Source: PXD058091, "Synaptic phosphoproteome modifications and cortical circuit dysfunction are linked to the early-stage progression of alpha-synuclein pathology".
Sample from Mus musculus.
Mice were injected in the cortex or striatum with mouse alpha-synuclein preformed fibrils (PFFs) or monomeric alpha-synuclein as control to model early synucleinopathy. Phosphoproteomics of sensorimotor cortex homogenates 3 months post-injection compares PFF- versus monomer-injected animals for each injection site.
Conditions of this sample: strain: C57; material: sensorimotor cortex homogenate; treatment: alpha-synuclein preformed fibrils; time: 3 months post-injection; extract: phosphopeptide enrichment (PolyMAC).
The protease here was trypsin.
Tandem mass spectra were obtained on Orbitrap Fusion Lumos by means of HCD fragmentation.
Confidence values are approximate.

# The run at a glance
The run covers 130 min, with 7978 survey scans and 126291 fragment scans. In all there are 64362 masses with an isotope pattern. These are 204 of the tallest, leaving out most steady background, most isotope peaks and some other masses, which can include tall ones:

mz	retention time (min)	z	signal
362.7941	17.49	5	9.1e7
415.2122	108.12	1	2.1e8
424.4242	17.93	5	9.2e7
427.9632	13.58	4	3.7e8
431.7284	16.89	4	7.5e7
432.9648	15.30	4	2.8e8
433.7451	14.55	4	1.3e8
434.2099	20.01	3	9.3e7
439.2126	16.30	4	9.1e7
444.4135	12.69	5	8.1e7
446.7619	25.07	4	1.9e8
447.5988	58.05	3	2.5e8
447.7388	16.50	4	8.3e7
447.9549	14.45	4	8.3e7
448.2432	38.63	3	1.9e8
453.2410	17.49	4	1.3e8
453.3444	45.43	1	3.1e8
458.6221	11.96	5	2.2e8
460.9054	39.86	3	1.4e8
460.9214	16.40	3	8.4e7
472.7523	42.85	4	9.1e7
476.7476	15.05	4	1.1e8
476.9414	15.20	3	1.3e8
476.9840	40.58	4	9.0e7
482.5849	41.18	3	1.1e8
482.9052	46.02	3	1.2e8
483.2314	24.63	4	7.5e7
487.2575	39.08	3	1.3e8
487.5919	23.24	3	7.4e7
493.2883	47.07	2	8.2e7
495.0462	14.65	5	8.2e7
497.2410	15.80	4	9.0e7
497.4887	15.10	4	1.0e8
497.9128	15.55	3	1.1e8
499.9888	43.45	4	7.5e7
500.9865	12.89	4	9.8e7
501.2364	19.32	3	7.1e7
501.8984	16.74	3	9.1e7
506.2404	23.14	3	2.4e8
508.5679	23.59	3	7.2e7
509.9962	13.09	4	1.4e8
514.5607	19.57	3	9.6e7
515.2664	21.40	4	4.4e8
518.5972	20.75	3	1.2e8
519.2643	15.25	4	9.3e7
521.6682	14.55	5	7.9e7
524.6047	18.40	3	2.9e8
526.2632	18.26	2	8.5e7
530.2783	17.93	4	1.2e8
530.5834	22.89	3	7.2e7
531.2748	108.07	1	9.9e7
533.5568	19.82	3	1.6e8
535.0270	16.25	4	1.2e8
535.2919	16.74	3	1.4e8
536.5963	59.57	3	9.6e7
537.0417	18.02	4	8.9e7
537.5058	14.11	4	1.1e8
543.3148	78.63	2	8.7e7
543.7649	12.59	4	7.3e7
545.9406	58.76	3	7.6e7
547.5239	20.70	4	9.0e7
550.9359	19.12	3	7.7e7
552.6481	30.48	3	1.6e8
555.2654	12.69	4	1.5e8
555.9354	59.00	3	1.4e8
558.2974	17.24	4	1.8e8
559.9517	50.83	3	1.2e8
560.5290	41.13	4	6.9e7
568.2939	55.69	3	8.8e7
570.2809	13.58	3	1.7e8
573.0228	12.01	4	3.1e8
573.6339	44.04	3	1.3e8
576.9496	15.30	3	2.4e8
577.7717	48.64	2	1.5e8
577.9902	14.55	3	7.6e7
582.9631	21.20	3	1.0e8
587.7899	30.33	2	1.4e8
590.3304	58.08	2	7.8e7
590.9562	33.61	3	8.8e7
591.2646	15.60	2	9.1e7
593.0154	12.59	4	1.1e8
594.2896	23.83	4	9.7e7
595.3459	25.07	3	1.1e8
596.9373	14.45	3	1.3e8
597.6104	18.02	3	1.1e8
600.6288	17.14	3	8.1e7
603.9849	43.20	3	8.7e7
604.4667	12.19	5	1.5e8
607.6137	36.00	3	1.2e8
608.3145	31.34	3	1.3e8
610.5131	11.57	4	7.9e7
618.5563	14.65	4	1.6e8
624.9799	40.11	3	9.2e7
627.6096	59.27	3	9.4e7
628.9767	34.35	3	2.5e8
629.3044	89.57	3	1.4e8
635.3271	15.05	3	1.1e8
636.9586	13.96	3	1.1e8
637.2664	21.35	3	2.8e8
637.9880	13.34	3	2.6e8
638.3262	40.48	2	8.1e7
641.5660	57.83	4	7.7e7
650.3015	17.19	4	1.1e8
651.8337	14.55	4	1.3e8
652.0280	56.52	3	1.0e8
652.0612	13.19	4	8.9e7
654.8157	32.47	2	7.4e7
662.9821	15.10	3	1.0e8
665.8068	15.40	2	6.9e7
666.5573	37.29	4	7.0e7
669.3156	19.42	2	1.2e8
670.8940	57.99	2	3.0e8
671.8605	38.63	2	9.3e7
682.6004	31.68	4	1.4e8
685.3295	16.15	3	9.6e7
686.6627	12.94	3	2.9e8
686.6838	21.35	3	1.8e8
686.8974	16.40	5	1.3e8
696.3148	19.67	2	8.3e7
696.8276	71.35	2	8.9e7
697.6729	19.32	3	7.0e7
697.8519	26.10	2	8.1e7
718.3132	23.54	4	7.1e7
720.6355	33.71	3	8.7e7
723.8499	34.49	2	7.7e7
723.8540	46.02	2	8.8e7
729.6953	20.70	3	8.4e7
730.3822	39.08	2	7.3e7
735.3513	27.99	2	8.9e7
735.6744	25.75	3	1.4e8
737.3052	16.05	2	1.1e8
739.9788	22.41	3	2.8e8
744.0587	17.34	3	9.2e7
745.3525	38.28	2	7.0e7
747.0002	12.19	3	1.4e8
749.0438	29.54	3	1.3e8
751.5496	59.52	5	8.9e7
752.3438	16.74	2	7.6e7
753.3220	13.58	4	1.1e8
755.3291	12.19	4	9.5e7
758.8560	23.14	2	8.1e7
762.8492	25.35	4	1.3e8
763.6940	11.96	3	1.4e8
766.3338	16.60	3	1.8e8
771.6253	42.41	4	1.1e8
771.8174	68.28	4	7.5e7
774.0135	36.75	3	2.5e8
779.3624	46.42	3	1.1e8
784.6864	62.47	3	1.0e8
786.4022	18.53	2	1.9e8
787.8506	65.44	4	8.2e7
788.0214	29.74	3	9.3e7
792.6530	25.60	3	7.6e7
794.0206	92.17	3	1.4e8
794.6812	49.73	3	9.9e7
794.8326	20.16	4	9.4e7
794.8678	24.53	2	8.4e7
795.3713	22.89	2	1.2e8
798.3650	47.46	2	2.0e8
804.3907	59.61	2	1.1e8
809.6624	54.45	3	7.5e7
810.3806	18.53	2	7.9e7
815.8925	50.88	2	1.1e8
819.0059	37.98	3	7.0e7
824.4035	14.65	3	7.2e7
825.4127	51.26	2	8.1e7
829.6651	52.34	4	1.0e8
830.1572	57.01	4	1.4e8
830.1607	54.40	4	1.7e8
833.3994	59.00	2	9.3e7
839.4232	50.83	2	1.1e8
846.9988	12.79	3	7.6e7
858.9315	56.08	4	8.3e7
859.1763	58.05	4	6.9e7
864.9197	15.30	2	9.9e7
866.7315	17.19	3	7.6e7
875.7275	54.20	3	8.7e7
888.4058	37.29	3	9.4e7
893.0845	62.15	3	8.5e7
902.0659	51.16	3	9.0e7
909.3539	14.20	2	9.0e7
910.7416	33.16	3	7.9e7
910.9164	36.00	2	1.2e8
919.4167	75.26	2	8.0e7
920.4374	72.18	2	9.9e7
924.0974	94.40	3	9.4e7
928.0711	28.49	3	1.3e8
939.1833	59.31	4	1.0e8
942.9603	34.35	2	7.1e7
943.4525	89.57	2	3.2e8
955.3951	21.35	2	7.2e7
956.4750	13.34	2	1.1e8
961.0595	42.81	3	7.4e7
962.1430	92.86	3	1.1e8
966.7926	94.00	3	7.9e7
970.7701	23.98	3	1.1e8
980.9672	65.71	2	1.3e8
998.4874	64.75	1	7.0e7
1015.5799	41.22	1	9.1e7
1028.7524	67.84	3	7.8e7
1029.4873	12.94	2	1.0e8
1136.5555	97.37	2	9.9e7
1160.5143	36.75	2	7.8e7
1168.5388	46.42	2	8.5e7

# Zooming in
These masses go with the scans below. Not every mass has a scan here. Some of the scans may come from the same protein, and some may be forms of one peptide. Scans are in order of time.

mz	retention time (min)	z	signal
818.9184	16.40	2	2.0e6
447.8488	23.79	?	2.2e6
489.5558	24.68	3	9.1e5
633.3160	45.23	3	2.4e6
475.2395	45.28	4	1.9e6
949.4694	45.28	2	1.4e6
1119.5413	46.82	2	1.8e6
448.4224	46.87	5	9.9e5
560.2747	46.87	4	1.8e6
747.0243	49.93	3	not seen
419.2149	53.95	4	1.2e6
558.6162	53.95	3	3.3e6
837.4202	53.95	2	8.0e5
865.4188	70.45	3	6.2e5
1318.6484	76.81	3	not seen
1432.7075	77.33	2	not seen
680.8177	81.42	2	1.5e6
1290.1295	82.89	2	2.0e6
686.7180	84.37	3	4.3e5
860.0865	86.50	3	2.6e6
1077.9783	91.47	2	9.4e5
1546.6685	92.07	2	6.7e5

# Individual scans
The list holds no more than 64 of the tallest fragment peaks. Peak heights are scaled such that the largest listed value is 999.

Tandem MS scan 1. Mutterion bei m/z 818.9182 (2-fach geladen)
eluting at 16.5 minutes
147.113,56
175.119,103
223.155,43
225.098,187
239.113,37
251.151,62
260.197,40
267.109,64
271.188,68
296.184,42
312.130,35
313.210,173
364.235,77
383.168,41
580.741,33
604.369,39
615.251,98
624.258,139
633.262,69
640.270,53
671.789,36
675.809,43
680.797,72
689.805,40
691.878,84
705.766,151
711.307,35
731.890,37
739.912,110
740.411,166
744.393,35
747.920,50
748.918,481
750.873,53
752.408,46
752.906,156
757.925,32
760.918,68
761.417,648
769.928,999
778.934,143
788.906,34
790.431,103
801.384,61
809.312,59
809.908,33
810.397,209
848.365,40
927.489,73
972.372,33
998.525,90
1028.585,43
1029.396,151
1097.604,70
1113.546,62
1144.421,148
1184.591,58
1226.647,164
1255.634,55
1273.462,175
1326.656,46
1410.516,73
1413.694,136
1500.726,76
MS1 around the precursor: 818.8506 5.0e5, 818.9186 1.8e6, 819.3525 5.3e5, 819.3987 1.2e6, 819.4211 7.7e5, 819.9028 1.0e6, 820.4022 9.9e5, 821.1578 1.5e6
Likeliest peptide: RRES[Phospho]QTALVVNQR - 85% or RRESQT[Phospho]ALVVNQR - 5%
Source protein: Transmembrane protein 100 (Tmem100, Q9CQG9)
Peak annotations under the best match: 175.12 = y1, 296.18 = b2-NH3, 313.21 = b2, 691.88 = y12-H3PO4++, 769.93 = prec-H3PO4++, 809.91 = prec-H2O++, 810.40 = prec-NH3++, 1028.59 = y9, 1097.60 = y10-H3PO4, 1226.65 = y11-H3PO4
Looks chimeric with: IIHEDGYSEEEC[Carbamidomethyl]R, 2+, precursor 818.85. Ions: 364.24 = b3, 809.31 = y6, 972.37 = y7, 1029.40 = y8, 1144.42 = y9, 1273.46 = y10, 1410.52 = y11

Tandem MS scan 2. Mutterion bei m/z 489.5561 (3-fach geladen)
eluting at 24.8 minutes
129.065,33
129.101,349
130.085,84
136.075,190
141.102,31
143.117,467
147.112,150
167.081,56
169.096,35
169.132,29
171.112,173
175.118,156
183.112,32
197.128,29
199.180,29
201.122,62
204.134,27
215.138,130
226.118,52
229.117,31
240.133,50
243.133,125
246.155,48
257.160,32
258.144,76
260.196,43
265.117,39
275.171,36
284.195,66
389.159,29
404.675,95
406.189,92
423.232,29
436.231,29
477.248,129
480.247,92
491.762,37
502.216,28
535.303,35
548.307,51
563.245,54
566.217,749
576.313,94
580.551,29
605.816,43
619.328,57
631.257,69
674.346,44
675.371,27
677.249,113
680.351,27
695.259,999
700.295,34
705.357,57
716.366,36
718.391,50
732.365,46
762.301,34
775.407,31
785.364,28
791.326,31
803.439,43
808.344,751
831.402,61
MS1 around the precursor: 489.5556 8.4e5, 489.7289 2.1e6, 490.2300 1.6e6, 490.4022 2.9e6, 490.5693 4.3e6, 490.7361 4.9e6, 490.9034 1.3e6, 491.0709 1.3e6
Likeliest peptide: DKEEEMEVAMQK - 90%
Source protein: Serine/threonine-protein kinase MRCK beta (Cdc42bpb, Q7TT50)
Peak annotations: 129.10 = y1-H2O, 130.09 = y1-NH3, 147.11 = y1, 226.12 = b2-H2O, 257.16 = y2-H2O, 258.14 = y2-NH3, 275.17 = y2, 477.25 = y4, 502.22 = b4, 576.31 = y5, 631.26 = b5, 705.36 = y6, 762.30 = b6
Looks chimeric with: GLLEC[Carbamidomethyl]C[Carbamidomethyl]AR, 2+, precursor 489.73. Ions: 171.11 = b2, 175.12 = y1, 246.16 = y2, 284.20 = b3, 566.22 = y4, 695.26 = y5, 808.34 = y6

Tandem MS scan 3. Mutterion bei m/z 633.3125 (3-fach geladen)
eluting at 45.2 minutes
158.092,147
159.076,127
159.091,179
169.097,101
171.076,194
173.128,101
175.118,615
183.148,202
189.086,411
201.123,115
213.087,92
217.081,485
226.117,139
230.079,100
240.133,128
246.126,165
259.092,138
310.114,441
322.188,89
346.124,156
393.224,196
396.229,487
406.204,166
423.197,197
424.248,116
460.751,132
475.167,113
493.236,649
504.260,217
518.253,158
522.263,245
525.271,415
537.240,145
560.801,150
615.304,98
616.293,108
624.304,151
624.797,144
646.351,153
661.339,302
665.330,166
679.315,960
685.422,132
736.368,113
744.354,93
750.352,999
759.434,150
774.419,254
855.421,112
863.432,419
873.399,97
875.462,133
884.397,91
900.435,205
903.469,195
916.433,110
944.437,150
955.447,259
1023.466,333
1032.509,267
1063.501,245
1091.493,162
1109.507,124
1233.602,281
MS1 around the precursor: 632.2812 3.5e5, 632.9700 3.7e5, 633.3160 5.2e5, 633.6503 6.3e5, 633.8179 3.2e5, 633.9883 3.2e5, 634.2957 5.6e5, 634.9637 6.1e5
Likeliest peptide: DGHLNKPIC[Carbamidomethyl]IAWSSSGR - 90%
Source protein: Deubiquitinating protein VCPIP1 (Vcpip1, Q8CDG3)
Peak annotations: 158.09 = y1-NH3, 159.09 = Imm-W, 175.12 = y1, 310.11 = b3, 406.20 = y4, 423.20 = b4, 493.24 = y5, 518.25 = b9++, 537.24 = b5, 665.33 = b6, 679.32 = y6, 750.35 = y7, 863.43 = y8, 875.46 = b8, 1023.47 = y9, 1233.60 = y11

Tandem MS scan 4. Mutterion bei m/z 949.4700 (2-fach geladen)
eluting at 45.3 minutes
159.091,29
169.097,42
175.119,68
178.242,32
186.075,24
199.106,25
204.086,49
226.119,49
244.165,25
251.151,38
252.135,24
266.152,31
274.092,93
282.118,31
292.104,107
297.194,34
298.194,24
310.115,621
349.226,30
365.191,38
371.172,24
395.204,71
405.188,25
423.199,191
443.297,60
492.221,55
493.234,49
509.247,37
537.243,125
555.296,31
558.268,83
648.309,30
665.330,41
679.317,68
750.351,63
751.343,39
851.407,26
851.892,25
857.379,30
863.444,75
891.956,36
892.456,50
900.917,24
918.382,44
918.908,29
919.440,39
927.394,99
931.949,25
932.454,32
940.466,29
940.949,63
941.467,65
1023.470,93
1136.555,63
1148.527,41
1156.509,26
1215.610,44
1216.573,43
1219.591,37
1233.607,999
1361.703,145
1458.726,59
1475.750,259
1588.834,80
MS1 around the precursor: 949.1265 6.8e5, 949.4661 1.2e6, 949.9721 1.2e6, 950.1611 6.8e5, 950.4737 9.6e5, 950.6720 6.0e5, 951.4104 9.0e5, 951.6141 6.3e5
The same neutral mass as scan 3, in a different charge state and at about the same time. Recurring here: that scan's b6, y1, y5, y6, y7, y8, y9 and y11.
Likeliest peptide: DGHLNKPIC[Carbamidomethyl]IAWSSSGR - 99%
Source protein: Deubiquitinating protein VCPIP1 (Vcpip1, Q8CDG3)
Peak annotations: 159.09 = Imm-W, 175.12 = y1, 251.15 = internal HL, 282.12 = a3, 292.10 = b3-H2O, 310.12 = b3, 365.19 = internal HLN, 395.20 = a4, 405.19 = b4-H2O, 423.20 = b4, 493.23 = y5, 509.25 = b9-H2O++, 537.24 = b5, 555.30 = internal PIC[Carbamidomethyl]IA, 648.31 = b6-NH3, 665.33 = b6, 679.32 = y6, 750.35 = y7, 863.44 = y8, 891.96 = y16++, 892.46 = y16++ 13C, 940.47 = prec-H2O++, 940.95 = prec-NH3++, 1023.47 = y9, 1136.56 = y10, 1215.61 = y11-H2O, 1216.57 = y11-NH3, 1233.61 = y11, 1361.70 = y12, 1458.73 = y13-NH3, 1475.75 = y13, 1588.83 = y14

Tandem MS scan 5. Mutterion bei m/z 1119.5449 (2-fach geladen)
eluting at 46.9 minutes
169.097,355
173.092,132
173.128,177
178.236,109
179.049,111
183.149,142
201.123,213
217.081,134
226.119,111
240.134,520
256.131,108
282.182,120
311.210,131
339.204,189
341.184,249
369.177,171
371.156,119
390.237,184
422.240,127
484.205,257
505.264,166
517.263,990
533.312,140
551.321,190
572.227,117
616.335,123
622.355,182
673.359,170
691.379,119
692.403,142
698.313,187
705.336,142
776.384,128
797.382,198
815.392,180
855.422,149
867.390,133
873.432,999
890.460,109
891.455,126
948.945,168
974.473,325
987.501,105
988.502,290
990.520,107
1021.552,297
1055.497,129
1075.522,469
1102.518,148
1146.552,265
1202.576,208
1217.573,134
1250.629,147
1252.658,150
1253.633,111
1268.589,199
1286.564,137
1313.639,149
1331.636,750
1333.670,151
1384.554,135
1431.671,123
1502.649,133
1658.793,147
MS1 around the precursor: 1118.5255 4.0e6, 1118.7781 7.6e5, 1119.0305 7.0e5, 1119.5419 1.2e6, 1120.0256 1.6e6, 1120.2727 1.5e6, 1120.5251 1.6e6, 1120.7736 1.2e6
Likeliest peptide: DLIHTGVANDHEEDFELRK - 90%
Source protein: Transportin-3 (Tnpo3, Q6P2B1)
Peak annotations: 201.12 = a2, 692.40 = y5, 948.95 = y16++, 1202.58 = y9, 1431.67 = b13, 1658.79 = y14

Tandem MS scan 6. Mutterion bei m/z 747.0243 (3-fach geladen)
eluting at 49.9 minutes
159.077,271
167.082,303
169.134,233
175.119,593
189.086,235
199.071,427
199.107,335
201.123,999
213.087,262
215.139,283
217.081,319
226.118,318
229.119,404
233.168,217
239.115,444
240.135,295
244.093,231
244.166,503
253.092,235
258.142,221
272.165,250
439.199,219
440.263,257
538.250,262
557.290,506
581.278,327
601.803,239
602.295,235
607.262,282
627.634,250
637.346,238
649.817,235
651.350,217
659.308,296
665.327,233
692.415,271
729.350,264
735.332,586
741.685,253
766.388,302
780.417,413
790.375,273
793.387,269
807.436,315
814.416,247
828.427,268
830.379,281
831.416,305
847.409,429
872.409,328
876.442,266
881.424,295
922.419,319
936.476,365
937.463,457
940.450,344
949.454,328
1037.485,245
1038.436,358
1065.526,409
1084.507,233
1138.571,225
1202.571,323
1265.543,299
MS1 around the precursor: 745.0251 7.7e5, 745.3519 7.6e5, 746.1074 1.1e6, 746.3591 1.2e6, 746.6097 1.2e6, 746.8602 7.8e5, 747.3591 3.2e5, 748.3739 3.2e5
Compared with scan 5, the neutral mass is about 0.98 Da heavier. Shared peaks include scan 5's y5 and y9. Moved by the same mass, divided by the ion's charge: scan 5's y16++ to 949.45.
Likeliest peptide: DLIHTGVAN[Deamidated]DHEEDFELRK - 95%
Source protein: Transportin-3 (Tnpo3, Q6P2B1)
Peak annotations: 201.12 = a2, 229.12 = b2, 240.14 = b4++, 601.80 = y9++, 659.31 = y10++, 692.42 = y5, 807.44 = b8, 830.38 = y14++, 872.41 = y15-NH3++, 936.48 = y7, 940.45 = y16-H2O++, 949.45 = y16++, 1037.49 = b10, 1065.53 = y8, 1202.57 = y9

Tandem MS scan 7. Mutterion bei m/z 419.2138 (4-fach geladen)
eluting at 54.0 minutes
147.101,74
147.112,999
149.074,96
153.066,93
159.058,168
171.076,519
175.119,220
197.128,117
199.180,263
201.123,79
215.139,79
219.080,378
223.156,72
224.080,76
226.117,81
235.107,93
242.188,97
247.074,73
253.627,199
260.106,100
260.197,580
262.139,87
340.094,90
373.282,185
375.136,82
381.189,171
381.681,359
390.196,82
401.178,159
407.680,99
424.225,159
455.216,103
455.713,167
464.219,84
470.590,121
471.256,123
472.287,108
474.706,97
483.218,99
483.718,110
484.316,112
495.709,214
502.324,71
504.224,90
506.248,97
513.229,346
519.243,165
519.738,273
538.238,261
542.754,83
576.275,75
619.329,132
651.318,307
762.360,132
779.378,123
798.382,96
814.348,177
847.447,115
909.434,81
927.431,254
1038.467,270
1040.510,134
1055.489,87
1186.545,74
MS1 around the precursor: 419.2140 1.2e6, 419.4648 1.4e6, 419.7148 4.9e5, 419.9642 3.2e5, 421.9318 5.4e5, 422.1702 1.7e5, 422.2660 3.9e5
Likeliest peptide: DMQLHREDFEIIK - 99%
Source protein: Serine/threonine-protein kinase MRCK beta (Cdc42bpb, Q7TT50)
Peak annotations: 147.11 = y1, 219.08 = a2, 242.19 = y2-H2O, 247.07 = b2, 260.20 = y2, 373.28 = y3, 375.14 = b3, 401.18 = internal RED, 455.71 = b7++, 484.32 = y4-H2O, 502.32 = y4, 504.22 = b8-H2O++, 513.23 = b8++, 538.24 = internal HRED

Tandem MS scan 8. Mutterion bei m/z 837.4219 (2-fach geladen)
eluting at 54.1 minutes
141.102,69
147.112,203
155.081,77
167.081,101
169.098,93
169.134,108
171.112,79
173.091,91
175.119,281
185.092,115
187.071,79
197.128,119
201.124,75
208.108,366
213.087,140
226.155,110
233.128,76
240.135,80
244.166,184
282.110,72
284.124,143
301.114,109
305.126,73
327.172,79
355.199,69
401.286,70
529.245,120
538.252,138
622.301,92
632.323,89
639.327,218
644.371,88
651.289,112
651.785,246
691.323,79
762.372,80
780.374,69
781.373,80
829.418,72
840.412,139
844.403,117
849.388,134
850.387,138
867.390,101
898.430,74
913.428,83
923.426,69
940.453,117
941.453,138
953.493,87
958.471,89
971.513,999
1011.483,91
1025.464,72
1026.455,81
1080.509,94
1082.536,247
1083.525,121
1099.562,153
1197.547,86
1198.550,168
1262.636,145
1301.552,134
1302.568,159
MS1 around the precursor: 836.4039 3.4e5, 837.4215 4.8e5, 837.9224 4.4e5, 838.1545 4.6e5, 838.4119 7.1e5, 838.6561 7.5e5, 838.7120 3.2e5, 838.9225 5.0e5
Likeliest peptide: DMQLHREDFEIIK - 60% or PDAGAERQSTGRTATR - 10% or something else - 30%
Source protein: Serine/threonine-protein kinase MRCK beta (Cdc42bpb, Q7TT50), if the peptide is right
Peak annotations under the best match: 147.11 = y1, 651.29 = b10++, 781.37 = b6, 1025.46 = b8, 1301.55 = b10

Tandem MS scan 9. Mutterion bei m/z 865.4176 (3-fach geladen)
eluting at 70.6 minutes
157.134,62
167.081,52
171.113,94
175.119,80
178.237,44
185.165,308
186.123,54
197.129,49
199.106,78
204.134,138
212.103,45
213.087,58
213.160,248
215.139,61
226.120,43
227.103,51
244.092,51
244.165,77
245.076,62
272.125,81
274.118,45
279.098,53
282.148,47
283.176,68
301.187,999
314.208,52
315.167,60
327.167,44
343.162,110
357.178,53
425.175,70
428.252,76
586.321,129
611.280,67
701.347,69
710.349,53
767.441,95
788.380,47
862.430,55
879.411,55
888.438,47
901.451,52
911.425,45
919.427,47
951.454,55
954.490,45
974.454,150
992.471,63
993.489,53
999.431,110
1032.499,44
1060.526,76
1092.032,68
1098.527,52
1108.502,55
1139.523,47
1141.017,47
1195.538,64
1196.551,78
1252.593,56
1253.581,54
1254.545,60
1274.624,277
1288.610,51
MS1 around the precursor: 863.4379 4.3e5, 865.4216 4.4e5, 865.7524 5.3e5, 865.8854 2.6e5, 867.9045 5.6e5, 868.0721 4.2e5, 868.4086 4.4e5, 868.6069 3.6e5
Likeliest peptide: VLTPTQVM[Oxidation]NRPSS[Phospho]ISWDGLDPGK - 55% or VLTPTQVM[Oxidation]NRPS[Phospho]SISWDGLDPGK - 25% or VLTPT[Phospho]QVM[Oxidation]NRPSSISWDGLDPGK - 5% or something else - 15%
Source protein: Phosphatidylethanolamine-binding protein 1 (Pebp1, P70296)
Peak annotations under the best match: 171.11 = internal GL, 185.17 = a2, 186.12 = y2-H2O, 197.13 = internal LT-H2O, 199.11 = internal TP, 204.13 = y2, 213.09 = internal DP, 213.16 = b2, 215.14 = internal LT, 274.12 = internal SW, 283.18 = y3-H2O, 301.19 = y3, 314.21 = b3, 327.17 = internal PTQ, 586.32 = y6, 701.35 = y7, 879.41 = y16-H3PO4++, 974.45 = y9, 1092.03 = y20-H3PO4++, 1141.02 = y20++, 1254.55 = y11

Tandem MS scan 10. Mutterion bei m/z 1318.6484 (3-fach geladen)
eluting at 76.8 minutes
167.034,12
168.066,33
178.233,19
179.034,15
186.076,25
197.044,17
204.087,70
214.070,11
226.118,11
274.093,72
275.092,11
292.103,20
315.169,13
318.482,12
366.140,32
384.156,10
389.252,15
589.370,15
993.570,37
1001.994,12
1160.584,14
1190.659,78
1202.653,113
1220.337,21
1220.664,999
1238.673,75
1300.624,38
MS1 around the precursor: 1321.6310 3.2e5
Likeliest peptide: unassigned

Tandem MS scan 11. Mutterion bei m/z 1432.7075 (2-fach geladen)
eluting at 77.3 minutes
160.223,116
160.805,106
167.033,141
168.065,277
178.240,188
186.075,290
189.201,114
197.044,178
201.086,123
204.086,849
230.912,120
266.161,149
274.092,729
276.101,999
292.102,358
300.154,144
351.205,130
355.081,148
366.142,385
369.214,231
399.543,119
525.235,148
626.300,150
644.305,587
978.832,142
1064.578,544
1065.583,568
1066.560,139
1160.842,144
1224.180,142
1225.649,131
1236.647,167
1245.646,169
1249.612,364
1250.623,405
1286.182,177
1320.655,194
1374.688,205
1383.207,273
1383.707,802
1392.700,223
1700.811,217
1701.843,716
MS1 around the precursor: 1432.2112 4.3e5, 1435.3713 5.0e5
Likeliest peptide: AEVSSSIYFHKPRES[Phospho]PPLLPLGTPC[Carbamidomethyl] at M+2 - 85% or something else - 15%
Source protein: G-protein coupled receptor 37-like 1 (Gpr37l1, Q99JG2)
Peak annotations: 201.09 = b2, 276.10 = y2, 300.15 = b3, 369.21 = internal PLGT, 626.30 = y6-H2O, 644.31 = y6, 1064.58 = y10, 1065.58 = y10 13C, 1249.61 = b11, 1250.62 = b11 13C

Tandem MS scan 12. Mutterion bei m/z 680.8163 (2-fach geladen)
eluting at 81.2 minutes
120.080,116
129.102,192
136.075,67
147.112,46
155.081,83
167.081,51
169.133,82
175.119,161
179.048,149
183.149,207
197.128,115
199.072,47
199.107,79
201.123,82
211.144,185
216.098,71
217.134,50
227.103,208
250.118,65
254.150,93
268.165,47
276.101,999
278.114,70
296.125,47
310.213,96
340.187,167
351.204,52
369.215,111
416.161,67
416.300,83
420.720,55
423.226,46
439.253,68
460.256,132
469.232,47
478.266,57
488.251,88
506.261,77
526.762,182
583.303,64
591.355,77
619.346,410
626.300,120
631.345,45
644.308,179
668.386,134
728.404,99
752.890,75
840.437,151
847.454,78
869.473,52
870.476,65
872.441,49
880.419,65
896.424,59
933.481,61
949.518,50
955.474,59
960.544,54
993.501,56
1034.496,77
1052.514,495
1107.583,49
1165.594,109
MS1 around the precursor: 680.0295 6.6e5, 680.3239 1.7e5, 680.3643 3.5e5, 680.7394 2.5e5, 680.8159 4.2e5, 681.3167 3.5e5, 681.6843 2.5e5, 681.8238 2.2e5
Likeliest peptide: ES[Phospho]PPLLPLGTPC[Carbamidomethyl] - 95%
Source protein: G-protein coupled receptor 37-like 1 (Gpr37l1, Q99JG2)
Peak annotations: 179.05 = y1, 199.07 = b2-H3PO4, 268.17 = internal PLG, 276.10 = y2, 296.13 = b3-H3PO4, 369.22 = internal PLGT, 416.16 = y4-H2O, 506.26 = b5-H3PO4, 619.35 = b6-H3PO4, 626.30 = y6-H2O, 644.31 = y6, 870.48 = y8, 949.52 = y9-H2O

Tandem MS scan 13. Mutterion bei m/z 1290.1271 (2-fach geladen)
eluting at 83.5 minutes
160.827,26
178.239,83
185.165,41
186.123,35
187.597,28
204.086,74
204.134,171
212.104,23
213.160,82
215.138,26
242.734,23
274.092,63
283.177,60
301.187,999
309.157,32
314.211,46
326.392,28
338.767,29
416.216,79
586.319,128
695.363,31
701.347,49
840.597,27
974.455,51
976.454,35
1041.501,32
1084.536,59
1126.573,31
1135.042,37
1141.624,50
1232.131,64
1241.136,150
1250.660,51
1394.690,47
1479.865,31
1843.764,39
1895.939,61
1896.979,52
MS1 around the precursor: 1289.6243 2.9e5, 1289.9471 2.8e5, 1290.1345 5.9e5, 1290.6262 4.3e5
Likeliest peptide: VLTPT[Phospho]QVMN[Deamidated]RPSSISWDGLDPGK - 35% or VLTPTQVMNRPSS[Phospho]ISWDGLDPGK at M+1 - 15% or VLTPTQVMNRPS[Phospho]SISWDGLDPGK at M+1 - 15% or VLTPT[Phospho]Q[Deamidated]VMNRPSSISWDGLDPGK - 10% or something else - 25%
Source protein: Phosphatidylethanolamine-binding protein 1 (Pebp1, P70296), if the peptide is right
Peak annotations under the best match: 185.17 = a2, 186.12 = y2-H2O, 204.13 = y2, 213.16 = b2, 215.14 = internal LT, 283.18 = y3-H2O, 301.19 = y3, 314.21 = b3, 416.22 = y4, 586.32 = y6, 701.35 = y7, 974.46 = y9, 1084.54 = y20-H3PO4++, 1135.04 = y21-H3PO4++, 1241.14 = prec-H3PO4++, 1895.94 = b17-H3PO4

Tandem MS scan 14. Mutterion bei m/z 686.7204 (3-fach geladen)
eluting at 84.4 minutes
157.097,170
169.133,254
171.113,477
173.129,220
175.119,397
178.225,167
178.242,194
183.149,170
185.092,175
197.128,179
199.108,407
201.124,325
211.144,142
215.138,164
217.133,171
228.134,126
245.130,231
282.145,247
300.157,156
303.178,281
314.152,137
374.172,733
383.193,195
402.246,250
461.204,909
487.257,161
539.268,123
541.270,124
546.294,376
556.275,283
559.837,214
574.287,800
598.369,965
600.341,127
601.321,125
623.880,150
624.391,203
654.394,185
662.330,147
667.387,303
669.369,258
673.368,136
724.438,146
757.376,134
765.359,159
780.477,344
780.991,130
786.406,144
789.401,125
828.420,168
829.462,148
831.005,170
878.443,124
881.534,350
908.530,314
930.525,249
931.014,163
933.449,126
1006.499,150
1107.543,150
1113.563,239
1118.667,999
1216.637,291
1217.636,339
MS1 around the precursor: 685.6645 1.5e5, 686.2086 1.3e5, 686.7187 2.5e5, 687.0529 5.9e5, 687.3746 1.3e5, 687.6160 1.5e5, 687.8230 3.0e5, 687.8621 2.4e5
Likeliest peptide: TPTTLSIKPLGAIS[Phospho]PVLNR - 99%
Source protein: PDZ domain-containing protein 8 (Pdzd8, B9EJ80)
Peak annotations: 169.13 = internal PV-CO, 171.11 = a2, 173.13 = internal LS-CO, 175.12 = y1, 183.15 = internal PL-CO, 197.13 = internal PV, 199.11 = b2, 201.12 = internal LS, 211.14 = internal PL, 215.14 = internal TL, 228.13 = internal LN, 282.15 = b3-H2O, 300.16 = b3, 383.19 = y6++, 402.25 = y3, 559.84 = y11-H3PO4++, 598.37 = y5, 601.32 = b6, 623.88 = y12-H3PO4++, 667.39 = y6-H3PO4, 765.36 = y6, 780.48 = y7-H3PO4, 829.46 = y15++, 831.01 = y16-H3PO4++, 878.44 = y7, 881.53 = y17-H3PO4++, 908.53 = y9-H3PO4, 930.53 = y17++, 1006.50 = y9, 1118.67 = y11-H3PO4, 1216.64 = y11, 1217.64 = y11 13C

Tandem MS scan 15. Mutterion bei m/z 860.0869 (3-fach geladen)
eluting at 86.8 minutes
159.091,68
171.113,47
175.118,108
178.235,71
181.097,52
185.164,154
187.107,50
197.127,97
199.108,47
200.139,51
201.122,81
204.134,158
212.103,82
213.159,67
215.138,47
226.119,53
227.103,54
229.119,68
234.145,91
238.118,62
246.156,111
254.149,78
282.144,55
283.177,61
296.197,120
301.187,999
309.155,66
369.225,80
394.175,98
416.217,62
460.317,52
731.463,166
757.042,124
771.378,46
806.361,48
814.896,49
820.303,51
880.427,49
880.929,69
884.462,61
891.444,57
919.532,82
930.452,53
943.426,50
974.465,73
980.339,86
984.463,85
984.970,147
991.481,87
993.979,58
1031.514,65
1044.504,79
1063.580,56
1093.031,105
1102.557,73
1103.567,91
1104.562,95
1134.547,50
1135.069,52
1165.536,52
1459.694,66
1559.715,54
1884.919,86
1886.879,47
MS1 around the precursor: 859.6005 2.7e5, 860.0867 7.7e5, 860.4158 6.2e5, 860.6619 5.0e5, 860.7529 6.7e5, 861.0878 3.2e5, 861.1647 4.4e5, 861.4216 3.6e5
Likeliest peptide: VLT[Phospho]PTQVMNRPSSISWDGLDPGK - 90%
Source protein: Phosphatidylethanolamine-binding protein 1 (Pebp1, P70296)
Peak annotations: 159.09 = Imm-W, 171.11 = internal GL, 181.10 = internal PT-H2O, 185.16 = a2, 187.11 = y2-NH3, 199.11 = internal PT, 201.12 = internal SI, 204.13 = y2, 213.16 = b2, 229.12 = internal LD, 283.18 = y3-H2O, 296.20 = b3-H3PO4, 301.19 = y3, 394.18 = b3, 416.22 = y4, 814.90 = y15++, 880.43 = y16++, 880.93 = y16++ 13C, 930.45 = b16-H2O++, 974.47 = y9, 984.97 = y18-H2O++, 993.98 = y18++, 1044.50 = y19++, 1093.03 = y20++, 1134.55 = y21-H3PO4++

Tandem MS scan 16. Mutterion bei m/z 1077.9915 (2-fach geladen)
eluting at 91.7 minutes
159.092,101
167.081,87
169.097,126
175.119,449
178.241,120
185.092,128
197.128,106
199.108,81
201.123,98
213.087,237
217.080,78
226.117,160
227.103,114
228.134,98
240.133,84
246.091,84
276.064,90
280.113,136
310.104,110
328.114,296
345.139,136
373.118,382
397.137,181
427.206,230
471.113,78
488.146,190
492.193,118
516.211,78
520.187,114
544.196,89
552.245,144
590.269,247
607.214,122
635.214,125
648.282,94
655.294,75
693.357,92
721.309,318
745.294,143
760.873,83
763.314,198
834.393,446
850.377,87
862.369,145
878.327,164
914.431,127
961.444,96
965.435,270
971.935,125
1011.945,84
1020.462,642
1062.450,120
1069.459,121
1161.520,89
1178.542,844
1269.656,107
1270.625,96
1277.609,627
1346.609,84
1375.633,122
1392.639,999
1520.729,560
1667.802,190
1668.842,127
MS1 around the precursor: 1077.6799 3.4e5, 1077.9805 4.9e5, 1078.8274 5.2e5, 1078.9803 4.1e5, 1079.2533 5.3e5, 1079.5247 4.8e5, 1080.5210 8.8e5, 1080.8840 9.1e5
Likeliest peptide: DPDC[Carbamidomethyl]FKVVVNM[Oxidation]LMYHDR - 75% or something else - 25%
Peak annotations: 175.12 = y1, 185.09 = a2, 213.09 = b2, 310.10 = b3-H2O, 328.11 = b3, 373.12 = internal PDC[Carbamidomethyl], 427.21 = y3, 488.15 = b4, 520.19 = internal PDC[Carbamidomethyl]F, 590.27 = y4, 607.21 = a5, 635.21 = b5, 648.28 = internal PDC[Carbamidomethyl]FK, 721.31 = y5, 745.29 = b6-H2O, 763.31 = b6, 834.39 = y6, 862.37 = b7, 914.43 = y14++, 961.44 = b8

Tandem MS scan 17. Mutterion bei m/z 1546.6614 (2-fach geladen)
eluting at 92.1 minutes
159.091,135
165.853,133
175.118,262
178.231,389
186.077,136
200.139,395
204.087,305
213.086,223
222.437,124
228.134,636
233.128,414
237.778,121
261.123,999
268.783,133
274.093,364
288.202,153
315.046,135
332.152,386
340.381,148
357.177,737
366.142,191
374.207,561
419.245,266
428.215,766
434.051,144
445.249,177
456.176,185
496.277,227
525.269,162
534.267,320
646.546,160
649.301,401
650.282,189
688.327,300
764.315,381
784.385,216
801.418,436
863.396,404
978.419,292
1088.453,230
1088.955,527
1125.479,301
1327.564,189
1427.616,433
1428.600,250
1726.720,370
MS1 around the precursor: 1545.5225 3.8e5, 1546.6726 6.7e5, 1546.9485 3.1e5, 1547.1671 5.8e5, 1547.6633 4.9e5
Likeliest peptide: NLEAPYIPDVSS[Phospho]PSDTSNFDVDDDMLR - 80% or NLEAPYIPDVS[Phospho]SPSDTSNFDVDDDMLR - 15%
Source protein: Serine/threonine-protein kinase MRCK beta (Cdc42bpb, Q7TT50)
Peak annotations under the best match: 175.12 = y1, 200.14 = a2, 213.09 = internal PD, 228.13 = b2, 233.13 = internal PY-CO, 261.12 = internal PY, 288.20 = y2, 357.18 = b3, 374.21 = internal PYI, 419.25 = y3, 428.22 = b4, 525.27 = b5, 534.27 = y4, 649.30 = y5, 688.33 = b6, 764.32 = y6, 784.39 = b7-NH3, 801.42 = b7, 863.40 = y7, 978.42 = y8, 1125.48 = y9, 1427.62 = y12, 1726.72 = y15

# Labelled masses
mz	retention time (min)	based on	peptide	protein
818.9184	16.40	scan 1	RRES[Phospho]QTALVVNQR (site uncertain)	Tmem100
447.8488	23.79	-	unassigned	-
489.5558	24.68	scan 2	DKEEEMEVAMQK	Cdc42bpb
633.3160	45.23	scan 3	DGHLNKPIC[Carbamidomethyl]IAWSSSGR	Vcpip1
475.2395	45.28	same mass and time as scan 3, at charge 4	DGHLNKPIC[Carbamidomethyl]IAWSSSGR	Vcpip1
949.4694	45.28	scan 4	DGHLNKPIC[Carbamidomethyl]IAWSSSGR	Vcpip1
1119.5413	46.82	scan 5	DLIHTGVANDHEEDFELRK	Tnpo3
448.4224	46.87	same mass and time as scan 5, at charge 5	DLIHTGVANDHEEDFELRK	Tnpo3
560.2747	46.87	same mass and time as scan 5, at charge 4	DLIHTGVANDHEEDFELRK	Tnpo3
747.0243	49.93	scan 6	DLIHTGVAN[Deamidated]DHEEDFELRK	Tnpo3
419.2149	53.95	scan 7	DMQLHREDFEIIK	Cdc42bpb
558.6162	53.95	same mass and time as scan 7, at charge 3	DMQLHREDFEIIK	Cdc42bpb
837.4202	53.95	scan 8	DMQLHREDFEIIK (uncertain)	Cdc42bpb, if the peptide is right
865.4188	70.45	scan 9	VLTPTQVM[Oxidation]NRPSS[Phospho]ISWDGLDPGK (site uncertain)	Pebp1
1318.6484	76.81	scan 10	unassigned	-
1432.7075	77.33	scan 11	AEVSSSIYFHKPRES[Phospho]PPLLPLGTPC[Carbamidomethyl] at M+2	Gpr37l1
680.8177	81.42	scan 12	ES[Phospho]PPLLPLGTPC[Carbamidomethyl]	Gpr37l1
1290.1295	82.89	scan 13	VLTPT[Phospho]QVMN[Deamidated]RPSSISWDGLDPGK (only a guess)	Pebp1, if the peptide is right
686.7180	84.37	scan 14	TPTTLSIKPLGAIS[Phospho]PVLNR	Pdzd8
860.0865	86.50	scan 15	VLT[Phospho]PTQVMNRPSSISWDGLDPGK	Pebp1
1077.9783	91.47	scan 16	DPDC[Carbamidomethyl]FKVVVNM[Oxidation]LMYHDR (uncertain)	-
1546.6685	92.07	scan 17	NLEAPYIPDVSS[Phospho]PSDTSNFDVDDDMLR (site uncertain)	Cdc42bpb

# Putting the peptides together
- Scans 2, 7 and 17: 3 peptides of Serine/threonine-protein kinase MRCK beta (Cdc42bpb, Q7TT50). These scans cover residues 68-80, 352-378 and 600-611 of its 1713 residues. Scan 8 may belong here too.
- Scans 11 and 12: 2 peptides of G-protein coupled receptor 37-like 1 (Gpr37l1, Q99JG2). These scans cover residues 457-481 of its 481 residues.